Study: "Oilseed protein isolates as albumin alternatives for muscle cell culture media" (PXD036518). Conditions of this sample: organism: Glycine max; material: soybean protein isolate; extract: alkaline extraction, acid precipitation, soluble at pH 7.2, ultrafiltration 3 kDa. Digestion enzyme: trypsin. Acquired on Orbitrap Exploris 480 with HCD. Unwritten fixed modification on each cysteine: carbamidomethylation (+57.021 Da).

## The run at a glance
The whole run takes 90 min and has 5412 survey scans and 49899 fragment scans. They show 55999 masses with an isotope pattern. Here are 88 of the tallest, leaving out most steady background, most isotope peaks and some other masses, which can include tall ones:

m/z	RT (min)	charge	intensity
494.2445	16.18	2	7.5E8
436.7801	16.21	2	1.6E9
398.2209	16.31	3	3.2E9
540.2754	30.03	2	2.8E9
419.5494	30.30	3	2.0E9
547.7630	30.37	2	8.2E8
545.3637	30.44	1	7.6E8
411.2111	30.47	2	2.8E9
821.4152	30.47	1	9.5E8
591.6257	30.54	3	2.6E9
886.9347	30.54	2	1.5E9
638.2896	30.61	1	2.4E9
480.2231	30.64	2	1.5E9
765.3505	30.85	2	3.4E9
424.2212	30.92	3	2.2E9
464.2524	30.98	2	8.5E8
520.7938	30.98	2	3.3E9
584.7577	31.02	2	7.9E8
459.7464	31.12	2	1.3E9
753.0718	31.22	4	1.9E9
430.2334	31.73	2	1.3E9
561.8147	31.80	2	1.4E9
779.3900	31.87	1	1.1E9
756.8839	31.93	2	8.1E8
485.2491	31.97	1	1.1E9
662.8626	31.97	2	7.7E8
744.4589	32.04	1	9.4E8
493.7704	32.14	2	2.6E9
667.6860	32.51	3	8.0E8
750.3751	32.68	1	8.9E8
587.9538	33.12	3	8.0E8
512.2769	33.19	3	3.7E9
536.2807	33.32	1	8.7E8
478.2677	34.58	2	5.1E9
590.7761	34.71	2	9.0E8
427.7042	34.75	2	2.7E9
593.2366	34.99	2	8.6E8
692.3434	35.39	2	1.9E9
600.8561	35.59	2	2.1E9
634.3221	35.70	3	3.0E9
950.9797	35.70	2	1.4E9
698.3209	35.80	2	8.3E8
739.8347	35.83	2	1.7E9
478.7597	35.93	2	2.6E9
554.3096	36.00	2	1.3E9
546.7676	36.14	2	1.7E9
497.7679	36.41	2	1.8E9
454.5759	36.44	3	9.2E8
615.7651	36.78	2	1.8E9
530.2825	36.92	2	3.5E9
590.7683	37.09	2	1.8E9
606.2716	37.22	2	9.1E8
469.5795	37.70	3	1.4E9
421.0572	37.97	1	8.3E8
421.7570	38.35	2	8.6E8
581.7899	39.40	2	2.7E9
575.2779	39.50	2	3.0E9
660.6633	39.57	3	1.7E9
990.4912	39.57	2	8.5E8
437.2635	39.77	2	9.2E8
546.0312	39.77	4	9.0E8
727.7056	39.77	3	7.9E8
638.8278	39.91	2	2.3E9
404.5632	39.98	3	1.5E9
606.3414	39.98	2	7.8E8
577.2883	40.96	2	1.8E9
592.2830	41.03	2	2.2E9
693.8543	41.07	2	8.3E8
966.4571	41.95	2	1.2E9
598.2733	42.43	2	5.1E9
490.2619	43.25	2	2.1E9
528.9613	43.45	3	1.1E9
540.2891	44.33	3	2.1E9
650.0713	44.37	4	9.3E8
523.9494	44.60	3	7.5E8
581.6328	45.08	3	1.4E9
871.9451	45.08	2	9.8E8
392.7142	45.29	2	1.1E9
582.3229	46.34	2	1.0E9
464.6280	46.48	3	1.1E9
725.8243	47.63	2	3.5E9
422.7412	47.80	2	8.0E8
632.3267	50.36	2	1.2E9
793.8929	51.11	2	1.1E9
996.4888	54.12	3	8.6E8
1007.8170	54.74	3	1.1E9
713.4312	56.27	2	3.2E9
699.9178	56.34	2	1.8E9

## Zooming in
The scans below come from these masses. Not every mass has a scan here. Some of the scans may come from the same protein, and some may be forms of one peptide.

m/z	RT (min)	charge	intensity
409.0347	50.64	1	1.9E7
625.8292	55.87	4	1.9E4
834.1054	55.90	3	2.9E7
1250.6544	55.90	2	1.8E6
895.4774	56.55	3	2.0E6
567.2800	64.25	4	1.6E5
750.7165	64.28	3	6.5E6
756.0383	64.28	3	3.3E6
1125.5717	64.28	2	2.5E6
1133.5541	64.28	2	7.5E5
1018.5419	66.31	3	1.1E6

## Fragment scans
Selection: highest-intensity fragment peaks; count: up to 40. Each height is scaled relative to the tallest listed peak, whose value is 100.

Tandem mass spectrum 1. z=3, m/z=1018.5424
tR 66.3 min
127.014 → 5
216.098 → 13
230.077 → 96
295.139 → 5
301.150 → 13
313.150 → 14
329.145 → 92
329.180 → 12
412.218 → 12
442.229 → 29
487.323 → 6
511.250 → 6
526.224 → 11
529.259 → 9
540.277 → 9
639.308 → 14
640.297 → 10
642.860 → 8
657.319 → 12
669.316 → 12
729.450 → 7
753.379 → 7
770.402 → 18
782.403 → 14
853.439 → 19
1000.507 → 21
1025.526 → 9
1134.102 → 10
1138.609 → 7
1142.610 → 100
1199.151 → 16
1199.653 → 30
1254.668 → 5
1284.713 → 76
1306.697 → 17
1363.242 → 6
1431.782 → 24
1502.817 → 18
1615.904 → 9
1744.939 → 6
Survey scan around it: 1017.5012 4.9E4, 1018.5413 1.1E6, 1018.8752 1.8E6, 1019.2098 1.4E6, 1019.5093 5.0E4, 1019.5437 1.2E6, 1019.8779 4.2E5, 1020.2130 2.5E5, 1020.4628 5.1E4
Top candidate: DNVISQIPSQVQELAFPGSAKDIENLIK
Certainty: good
Source protein: Beta-conglycinin alpha' subunit (CG-1, P11827)
Peak labels: 216.098 -> int(SQ), 230.077 -> b2+, 295.139 -> int(PSQ-H2O), 301.150 -> a3+, 313.150 -> int(PSQ), 329.145 -> b3+, 329.180 -> int(ISQ), 412.218 -> int(PSQV), 442.229 -> b4+, 487.323 -> y4+, 511.250 -> b5-H2O+, 529.259 -> b5+, 540.277 -> int(PSQVQ), 639.308 -> b6-H2O+, 640.297 -> b6-NH3+, 642.860 -> y12++, 657.319 -> b6+, 669.316 -> int(PSQVQE), 729.450 -> y6+, 753.379 -> b7-NH3+, 770.402 -> b7+, 1134.102 -> y21-NH3++, 1142.610 -> y21++, 1199.151 -> y22++, 1199.653 -> y22++ isotope, 1254.668 -> y23-NH3++, 1284.713 -> y12+, 1306.697 -> y24++, 1363.242 -> y25++, 1431.782 -> y13+, 1502.817 -> y14+, 1615.904 -> y15+, 1744.939 -> y16+

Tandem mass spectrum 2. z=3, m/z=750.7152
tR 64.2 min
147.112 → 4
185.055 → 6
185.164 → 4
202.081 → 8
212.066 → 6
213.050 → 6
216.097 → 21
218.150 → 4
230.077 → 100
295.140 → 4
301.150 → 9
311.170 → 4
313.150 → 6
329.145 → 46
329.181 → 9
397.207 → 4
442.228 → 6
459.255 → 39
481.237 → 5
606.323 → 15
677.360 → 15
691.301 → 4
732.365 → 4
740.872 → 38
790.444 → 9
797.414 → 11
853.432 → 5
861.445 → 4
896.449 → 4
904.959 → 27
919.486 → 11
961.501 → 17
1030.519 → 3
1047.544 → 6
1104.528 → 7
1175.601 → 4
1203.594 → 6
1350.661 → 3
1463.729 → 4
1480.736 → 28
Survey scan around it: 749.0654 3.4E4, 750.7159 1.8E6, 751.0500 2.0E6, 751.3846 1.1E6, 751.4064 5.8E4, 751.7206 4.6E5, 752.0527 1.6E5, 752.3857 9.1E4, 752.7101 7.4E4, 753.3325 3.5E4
Top candidate: unknown

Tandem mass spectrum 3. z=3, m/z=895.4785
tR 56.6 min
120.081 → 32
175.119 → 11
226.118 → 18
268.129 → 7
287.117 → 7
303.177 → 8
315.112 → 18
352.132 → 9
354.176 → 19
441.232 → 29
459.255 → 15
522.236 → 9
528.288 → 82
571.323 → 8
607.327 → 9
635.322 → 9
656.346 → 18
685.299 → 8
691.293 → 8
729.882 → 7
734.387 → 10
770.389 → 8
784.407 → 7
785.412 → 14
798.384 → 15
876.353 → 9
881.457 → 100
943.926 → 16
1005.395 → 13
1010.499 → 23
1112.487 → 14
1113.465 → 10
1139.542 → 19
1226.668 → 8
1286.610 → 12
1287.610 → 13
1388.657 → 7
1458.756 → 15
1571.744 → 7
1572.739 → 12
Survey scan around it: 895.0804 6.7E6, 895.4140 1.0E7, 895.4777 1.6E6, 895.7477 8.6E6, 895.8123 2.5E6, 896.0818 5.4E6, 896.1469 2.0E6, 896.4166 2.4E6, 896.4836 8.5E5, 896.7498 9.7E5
Top candidate: LAGSKDNVISQIPSQVQELAFPGSAK
Certainty: tentative
Source protein: Beta-conglycinin alpha' subunit (CG-1, P11827), if the peptide is right
Peak labels: 120.081 -> F immonium, 459.255 -> y5+, 729.882 -> y14++, 785.412 -> b8+, 1226.668 -> b12+, 1458.756 -> y14+

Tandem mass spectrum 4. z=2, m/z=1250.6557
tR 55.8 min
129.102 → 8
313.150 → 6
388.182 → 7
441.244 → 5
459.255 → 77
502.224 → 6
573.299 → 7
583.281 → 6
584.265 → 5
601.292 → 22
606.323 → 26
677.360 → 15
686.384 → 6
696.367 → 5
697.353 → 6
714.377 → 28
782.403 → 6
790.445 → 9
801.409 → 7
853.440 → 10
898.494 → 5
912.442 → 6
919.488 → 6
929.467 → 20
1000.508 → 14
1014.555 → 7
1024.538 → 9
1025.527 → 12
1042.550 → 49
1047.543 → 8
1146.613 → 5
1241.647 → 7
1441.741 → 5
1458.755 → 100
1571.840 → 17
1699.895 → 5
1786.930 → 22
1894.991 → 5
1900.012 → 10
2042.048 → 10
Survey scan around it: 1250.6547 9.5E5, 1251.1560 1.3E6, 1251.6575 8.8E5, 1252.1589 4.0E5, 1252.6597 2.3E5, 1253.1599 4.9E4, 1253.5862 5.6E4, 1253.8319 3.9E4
Top candidate: GSKDNVISQIPSQVQELAFPGSAK
Certainty: firm
Source protein: Beta-conglycinin alpha' subunit (CG-1, P11827)
Peak labels: 129.102 -> y1-H2O+, 313.150 -> int(PSQ), 388.182 -> b4+, 441.244 -> y5-H2O+, 459.255 -> y5+, 502.224 -> b5+, 573.299 -> a6+, 583.281 -> b6-H2O+, 584.265 -> b6-NH3+, 601.292 -> b6+, 606.323 -> y6+, 677.360 -> y7+, 686.384 -> a7+, 696.367 -> b7-H2O+, 697.353 -> b7-NH3+, 714.377 -> b7+, 782.403 -> b15-H2O++, 790.445 -> y8+, 801.409 -> b8+, 912.442 -> b9-NH3+, 919.488 -> y9+, 929.467 -> b9+, 1014.555 -> a10+, 1024.538 -> b10-H2O+, 1025.527 -> b10-NH3+, 1042.550 -> b10+, 1047.543 -> y10+, 1146.613 -> y11+, 1241.647 -> precursor-H2O++, 1441.741 -> y14-NH3+, 1458.755 -> y14+, 1571.840 -> y15+, 1699.895 -> y16+, 1786.930 -> y17+, 1894.991 -> b18+, 1900.012 -> y18+, 2042.048 -> b19+

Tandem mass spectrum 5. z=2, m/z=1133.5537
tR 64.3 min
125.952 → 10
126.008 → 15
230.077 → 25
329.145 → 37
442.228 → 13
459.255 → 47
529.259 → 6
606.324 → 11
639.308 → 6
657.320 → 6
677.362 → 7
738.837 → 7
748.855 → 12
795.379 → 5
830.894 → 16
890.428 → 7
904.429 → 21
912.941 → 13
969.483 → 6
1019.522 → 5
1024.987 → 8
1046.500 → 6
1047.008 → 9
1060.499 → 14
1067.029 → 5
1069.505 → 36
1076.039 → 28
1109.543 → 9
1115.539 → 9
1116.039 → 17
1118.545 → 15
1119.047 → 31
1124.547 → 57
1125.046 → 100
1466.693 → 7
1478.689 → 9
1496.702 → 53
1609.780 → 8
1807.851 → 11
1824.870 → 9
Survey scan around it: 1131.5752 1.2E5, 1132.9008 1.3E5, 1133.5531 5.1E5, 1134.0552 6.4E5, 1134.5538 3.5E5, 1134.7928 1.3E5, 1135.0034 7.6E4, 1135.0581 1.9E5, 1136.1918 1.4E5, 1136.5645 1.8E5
Against scan 4, the neutral mass is about 234.20 Da lighter. Shared peaks include scan 4's y5+, y6+ and y7+. Moved by the same mass: that scan's b19+ to 1807.851 (b16+ here).
Top candidate: DNVISQIPSQVQELAFPGSAK, carrying a calcium ion in place of two protons (+37.947 Da) at an undetermined site
Certainty: good
Source protein: Beta-conglycinin alpha' subunit (CG-1, P11827)
Peak labels: 230.077 -> b2+, 329.145 -> b3+, 442.228 -> b4+, 459.255 -> y5+, 529.259 -> b5+, 606.324 -> y6+, 639.308 -> b6-H2O+, 657.320 -> b6+, 677.362 -> y7+, 748.855 -> y14++, 904.429 -> y17-NH3++, 912.941 -> y17++, 969.483 -> y18++, 1067.029 -> y20-H2O++, 1076.039 -> y20++, 1124.547 -> precursor-H2O++, 1125.046 -> precursor-NH3++, 1478.689 -> y14-H2O+, 1496.702 -> y14+, 1609.780 -> y15+, 1807.851 -> b16+, 1824.870 -> y17+

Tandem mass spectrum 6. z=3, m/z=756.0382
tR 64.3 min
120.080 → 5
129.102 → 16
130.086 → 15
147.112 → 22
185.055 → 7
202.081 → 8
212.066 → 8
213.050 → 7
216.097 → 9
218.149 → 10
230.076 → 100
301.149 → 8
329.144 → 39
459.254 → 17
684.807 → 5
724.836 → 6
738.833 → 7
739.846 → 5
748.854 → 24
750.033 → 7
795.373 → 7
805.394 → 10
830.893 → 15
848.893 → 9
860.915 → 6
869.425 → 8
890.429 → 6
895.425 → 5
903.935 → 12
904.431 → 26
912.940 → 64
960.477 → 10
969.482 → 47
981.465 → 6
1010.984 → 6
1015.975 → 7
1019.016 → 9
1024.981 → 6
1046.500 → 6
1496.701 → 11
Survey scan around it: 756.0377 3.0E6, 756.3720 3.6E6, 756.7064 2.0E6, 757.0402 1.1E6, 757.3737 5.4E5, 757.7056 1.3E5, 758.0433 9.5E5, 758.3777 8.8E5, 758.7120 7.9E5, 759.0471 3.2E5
Top candidate: DNVISQIPSQVQELAFPGSAK, carrying a calcium ion in place of two protons (+37.947 Da) at an undetermined site
Certainty: tentative
Source protein: Beta-conglycinin alpha' subunit (CG-1, P11827), if the peptide is right
Peak labels: 120.080 -> F immonium, 129.102 -> y1-H2O+, 130.086 -> y1-NH3+, 147.112 -> y1+, 202.081 -> a2+, 212.066 -> b2-H2O+, 213.050 -> b2-NH3+, 216.097 -> int(SQ), 218.149 -> y2+, 230.076 -> b2+, 301.149 -> a3+, 329.144 -> b3+, 459.254 -> y5+, 739.846 -> y14-H2O++, 748.854 -> y14++, 750.033 -> precursor-H2O+++, 805.394 -> y15++, 860.915 -> y16-NH3++, 869.425 -> y16++, 903.935 -> y17-H2O++, 904.431 -> y17-NH3++, 912.940 -> y17++, 960.477 -> y18-H2O++, 969.482 -> y18++, 1019.016 -> y19++, 1496.701 -> y14+

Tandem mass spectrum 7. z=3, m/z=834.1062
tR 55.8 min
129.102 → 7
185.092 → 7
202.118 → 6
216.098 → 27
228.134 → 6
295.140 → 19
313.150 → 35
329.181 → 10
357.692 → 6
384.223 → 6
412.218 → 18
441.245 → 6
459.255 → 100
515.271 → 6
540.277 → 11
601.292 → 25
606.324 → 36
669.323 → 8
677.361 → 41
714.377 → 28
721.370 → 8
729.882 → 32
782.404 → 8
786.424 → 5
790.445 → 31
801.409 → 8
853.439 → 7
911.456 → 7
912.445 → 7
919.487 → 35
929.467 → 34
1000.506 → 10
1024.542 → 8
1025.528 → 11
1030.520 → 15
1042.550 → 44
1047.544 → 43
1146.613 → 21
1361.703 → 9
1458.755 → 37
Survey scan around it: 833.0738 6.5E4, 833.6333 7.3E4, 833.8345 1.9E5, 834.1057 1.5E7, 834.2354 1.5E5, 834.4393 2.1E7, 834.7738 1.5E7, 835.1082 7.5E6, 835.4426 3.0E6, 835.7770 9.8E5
Same neutral mass as scan 4, in a different charge state and at about the same time. Recurring here: that scan's y5+, y6+, y7+, y8+, y9+, y10+, y11+ and y14+.
Top candidate: GSKDNVISQIPSQVQELAFPGSAK
Certainty: firm
Source protein: Beta-conglycinin alpha' subunit (CG-1, P11827)
Peak labels: 129.102 -> y1-H2O+, 185.092 -> int(PS), 216.098 -> int(SQ), 228.134 -> int(QV), 295.140 -> int(PSQ-H2O), 313.150 -> int(PSQ), 329.181 -> int(ISQ), 357.692 -> b7++, 412.218 -> int(PSQV), 441.245 -> y5-H2O+, 459.255 -> y5+, 515.271 -> y10-H2O++, 540.277 -> int(PSQVQ), 601.292 -> b6+, 606.324 -> y6+, 669.323 -> int(PSQVQE), 677.361 -> y7+, 714.377 -> b7+, 721.370 -> y14-NH3++, 729.882 -> y14++, 782.404 -> b15-H2O++, 786.424 -> y15++, 790.445 -> y8+, 801.409 -> b8+, 911.456 -> b9-H2O+, 912.445 -> b9-NH3+, 919.487 -> y9+, 929.467 -> b9+, 1024.542 -> b10-H2O+, 1025.528 -> b10-NH3+, 1030.520 -> y10-NH3+, 1042.550 -> b10+, 1047.544 -> y10+, 1146.613 -> y11+, 1361.703 -> y13+, 1458.755 -> y14+

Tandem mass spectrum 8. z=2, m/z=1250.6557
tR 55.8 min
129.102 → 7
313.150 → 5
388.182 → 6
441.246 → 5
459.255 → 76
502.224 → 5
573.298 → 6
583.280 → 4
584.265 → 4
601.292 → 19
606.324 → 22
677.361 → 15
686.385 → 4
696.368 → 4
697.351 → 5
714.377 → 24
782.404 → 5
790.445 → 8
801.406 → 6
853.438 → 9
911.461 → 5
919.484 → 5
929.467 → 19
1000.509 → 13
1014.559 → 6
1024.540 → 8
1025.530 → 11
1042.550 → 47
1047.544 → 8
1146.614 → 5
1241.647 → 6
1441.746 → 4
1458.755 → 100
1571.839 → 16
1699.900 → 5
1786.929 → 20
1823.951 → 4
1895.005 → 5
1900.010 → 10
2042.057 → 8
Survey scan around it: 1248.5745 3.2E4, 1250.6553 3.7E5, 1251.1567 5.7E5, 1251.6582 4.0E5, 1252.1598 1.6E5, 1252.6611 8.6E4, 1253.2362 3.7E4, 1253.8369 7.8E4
Same precursor as scan 4 and at about the same time. Recurring here: that scan's y9+, y10+, y11+, y14+, y15+, y16+, y17+ and y18+.
Top candidate: GSKDNVISQIPSQVQELAFPGSAK
Certainty: firm
Source protein: Beta-conglycinin alpha' subunit (CG-1, P11827)
Peak labels: 129.102 -> y1-H2O+, 313.150 -> int(PSQ), 388.182 -> b4+, 441.246 -> y5-H2O+, 459.255 -> y5+, 502.224 -> b5+, 573.298 -> a6+, 583.280 -> b6-H2O+, 584.265 -> b6-NH3+, 601.292 -> b6+, 606.324 -> y6+, 677.361 -> y7+, 686.385 -> a7+, 696.368 -> b7-H2O+, 697.351 -> b7-NH3+, 714.377 -> b7+, 782.404 -> b15-H2O++, 790.445 -> y8+, 801.406 -> b8+, 911.461 -> b9-H2O+, 919.484 -> y9+, 929.467 -> b9+, 1014.559 -> a10+, 1024.540 -> b10-H2O+, 1025.530 -> b10-NH3+, 1042.550 -> b10+, 1047.544 -> y10+, 1146.614 -> y11+, 1241.647 -> precursor-H2O++, 1458.755 -> y14+, 1571.839 -> y15+, 1699.900 -> y16+, 1786.929 -> y17+, 1823.951 -> b17+, 1900.010 -> y18+, 2042.057 -> b19+

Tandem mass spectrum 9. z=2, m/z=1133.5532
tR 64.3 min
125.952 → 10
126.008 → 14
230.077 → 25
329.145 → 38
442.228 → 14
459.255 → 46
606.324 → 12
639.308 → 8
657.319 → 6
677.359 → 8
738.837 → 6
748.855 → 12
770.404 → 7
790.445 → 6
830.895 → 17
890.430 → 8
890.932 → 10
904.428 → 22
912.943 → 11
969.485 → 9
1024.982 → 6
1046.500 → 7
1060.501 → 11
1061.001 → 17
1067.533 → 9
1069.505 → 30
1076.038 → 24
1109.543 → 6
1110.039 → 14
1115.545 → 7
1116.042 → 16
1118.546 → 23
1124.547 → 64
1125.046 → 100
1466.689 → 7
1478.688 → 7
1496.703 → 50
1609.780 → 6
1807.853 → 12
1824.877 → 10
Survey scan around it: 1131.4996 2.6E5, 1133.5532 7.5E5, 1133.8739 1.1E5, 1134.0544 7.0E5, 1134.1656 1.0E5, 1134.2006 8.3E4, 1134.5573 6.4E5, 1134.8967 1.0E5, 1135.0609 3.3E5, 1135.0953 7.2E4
Same precursor as scan 5 and at about the same time. Recurring here: scan 5's y7+, y14+, y14++, y15+, y17+, y17++, y18++ and y20++.
Top candidate: DNVISQIPSQVQELAFPGSAK with a calcium ion in place of two protons (+37.947 Da); the site is not settled
Certainty: good
Source protein: Beta-conglycinin alpha' subunit (CG-1, P11827)
Peak labels: 230.077 -> b2+, 329.145 -> b3+, 442.228 -> b4+, 459.255 -> y5+, 606.324 -> y6+, 639.308 -> b6-H2O+, 657.319 -> b6+, 677.359 -> y7+, 748.855 -> y14++, 770.404 -> b7+, 790.445 -> y8+, 904.428 -> y17-NH3++, 912.943 -> y17++, 969.485 -> y18++, 1067.533 -> y20-NH3++, 1076.038 -> y20++, 1124.547 -> precursor-H2O++, 1125.046 -> precursor-NH3++, 1478.688 -> y14-H2O+, 1496.703 -> y14+, 1609.780 -> y15+, 1807.853 -> b16+, 1824.877 -> y17+

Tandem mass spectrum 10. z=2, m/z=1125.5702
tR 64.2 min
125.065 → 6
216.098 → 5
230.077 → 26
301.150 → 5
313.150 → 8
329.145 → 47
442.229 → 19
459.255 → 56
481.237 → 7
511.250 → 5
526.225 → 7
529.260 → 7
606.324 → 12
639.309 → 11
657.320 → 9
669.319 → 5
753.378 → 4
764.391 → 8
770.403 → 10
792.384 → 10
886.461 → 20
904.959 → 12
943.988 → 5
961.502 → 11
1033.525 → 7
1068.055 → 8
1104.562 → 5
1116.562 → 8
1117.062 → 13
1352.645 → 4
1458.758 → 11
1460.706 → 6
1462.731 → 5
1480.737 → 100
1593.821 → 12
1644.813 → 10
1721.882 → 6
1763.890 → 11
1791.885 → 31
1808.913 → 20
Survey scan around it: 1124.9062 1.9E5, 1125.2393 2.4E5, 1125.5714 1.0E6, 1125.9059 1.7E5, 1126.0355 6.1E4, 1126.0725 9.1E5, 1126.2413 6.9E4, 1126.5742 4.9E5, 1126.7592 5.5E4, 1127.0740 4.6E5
Relative to scan 9, this peptide measures about 15.97 Da lighter. Shared peaks include that scan's b2+, b3+, b4+, b6+, b7+, y5+ and y6+. Shifted by that mass, divided by the ion's charge: scan 9's b16+ to 1791.885, y14+ to 1480.737, y15+ to 1593.821, y17+ to 1808.913, y17++ to 904.959.
Top candidate: DNVISQIPSQVQELAFPGSAK, carrying a sodium ion in place of a proton (+21.982 Da) at an undetermined site
Certainty: good
Source protein: Beta-conglycinin alpha' subunit (CG-1, P11827)
Peak labels: 216.098 -> int(SQ), 230.077 -> b2+, 301.150 -> a3+, 313.150 -> int(PSQ), 329.145 -> b3+, 442.229 -> b4+, 459.255 -> y5+, 511.250 -> b5-H2O+, 529.260 -> b5+, 606.324 -> y6+, 639.309 -> b6-H2O+, 657.320 -> b6+, 753.378 -> b7-NH3+, 770.403 -> b7+, 904.959 -> y17++, 961.502 -> y18++, 1068.055 -> y20++, 1116.562 -> precursor-H2O++, 1117.062 -> precursor-NH3++, 1460.706 -> b13+, 1462.731 -> y14-H2O+, 1480.737 -> y14+, 1593.821 -> y15+, 1644.813 -> b15+, 1721.882 -> y16+, 1763.890 -> a16+, 1791.885 -> b16+, 1808.913 -> y17+

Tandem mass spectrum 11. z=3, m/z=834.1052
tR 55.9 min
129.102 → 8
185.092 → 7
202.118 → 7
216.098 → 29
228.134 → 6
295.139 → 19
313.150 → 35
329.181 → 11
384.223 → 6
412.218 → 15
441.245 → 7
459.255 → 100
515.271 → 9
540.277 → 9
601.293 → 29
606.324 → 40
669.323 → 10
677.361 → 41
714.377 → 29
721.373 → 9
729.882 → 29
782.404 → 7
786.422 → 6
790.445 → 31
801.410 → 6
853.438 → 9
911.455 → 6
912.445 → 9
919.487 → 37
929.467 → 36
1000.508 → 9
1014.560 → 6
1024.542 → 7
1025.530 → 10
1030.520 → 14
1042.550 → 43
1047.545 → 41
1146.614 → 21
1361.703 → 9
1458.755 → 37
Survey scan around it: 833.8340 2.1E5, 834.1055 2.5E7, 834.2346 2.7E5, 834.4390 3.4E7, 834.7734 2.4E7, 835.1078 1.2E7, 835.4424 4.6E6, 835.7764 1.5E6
Same precursor as scan 7 and at about the same time. Shared peaks include scan 7's y8+, y9+, y10+, y11+, y13+, y14+, y14++ and y15++.
Top candidate: GSKDNVISQIPSQVQELAFPGSAK
Certainty: firm
Source protein: Beta-conglycinin alpha' subunit (CG-1, P11827)
Peak labels: 129.102 -> y1-H2O+, 185.092 -> int(PS), 216.098 -> int(SQ), 228.134 -> int(QV), 295.139 -> int(PSQ-H2O), 313.150 -> int(PSQ), 329.181 -> int(ISQ), 412.218 -> int(PSQV), 441.245 -> y5-H2O+, 459.255 -> y5+, 515.271 -> y10-H2O++, 540.277 -> int(PSQVQ), 601.293 -> b6+, 606.324 -> y6+, 669.323 -> int(PSQVQE), 677.361 -> y7+, 714.377 -> b7+, 721.373 -> y14-NH3++, 729.882 -> y14++, 782.404 -> b15-H2O++, 786.422 -> y15++, 790.445 -> y8+, 801.410 -> b8+, 911.455 -> b9-H2O+, 912.445 -> b9-NH3+, 919.487 -> y9+, 929.467 -> b9+, 1014.560 -> a10+, 1024.542 -> b10-H2O+, 1025.530 -> b10-NH3+, 1030.520 -> y10-NH3+, 1042.550 -> b10+, 1047.545 -> y10+, 1146.614 -> y11+, 1361.703 -> y13+, 1458.755 -> y14+

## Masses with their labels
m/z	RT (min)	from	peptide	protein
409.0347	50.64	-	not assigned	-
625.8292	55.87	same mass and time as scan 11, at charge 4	GSKDNVISQIPSQVQELAFPGSAK	CG-1
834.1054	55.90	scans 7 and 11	GSKDNVISQIPSQVQELAFPGSAK	CG-1
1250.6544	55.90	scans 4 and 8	GSKDNVISQIPSQVQELAFPGSAK	CG-1
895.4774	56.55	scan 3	LAGSKDNVISQIPSQVQELAFPGSAK (uncertain)	CG-1, if the peptide is right
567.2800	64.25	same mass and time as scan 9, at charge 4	DNVISQIPSQVQELAFPGSAK with a calcium ion in place of two protons (+37.947 Da) (unlocalised)	CG-1
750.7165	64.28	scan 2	not assigned	-
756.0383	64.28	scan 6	DNVISQIPSQVQELAFPGSAK and a calcium ion in place of two protons (+37.947 Da), position not fixed by the fragments (only a guess)	CG-1, if the peptide is right
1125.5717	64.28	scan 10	DNVISQIPSQVQELAFPGSAK and a sodium ion in place of a proton (+21.982 Da), position not fixed by the fragments	CG-1
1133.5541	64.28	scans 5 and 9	DNVISQIPSQVQELAFPGSAK with a calcium ion in place of two protons (+37.947 Da); the site is not settled	CG-1
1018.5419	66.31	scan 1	DNVISQIPSQVQELAFPGSAKDIENLIK	CG-1

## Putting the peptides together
- Scans 1, 4, 5, 7, 8, 9, 10 and 11: 3 peptides of Beta-conglycinin alpha' subunit (CG-1, P11827). These scans cover residues 557-587 of its 621 residues. Scans 3 and 6 may belong here too.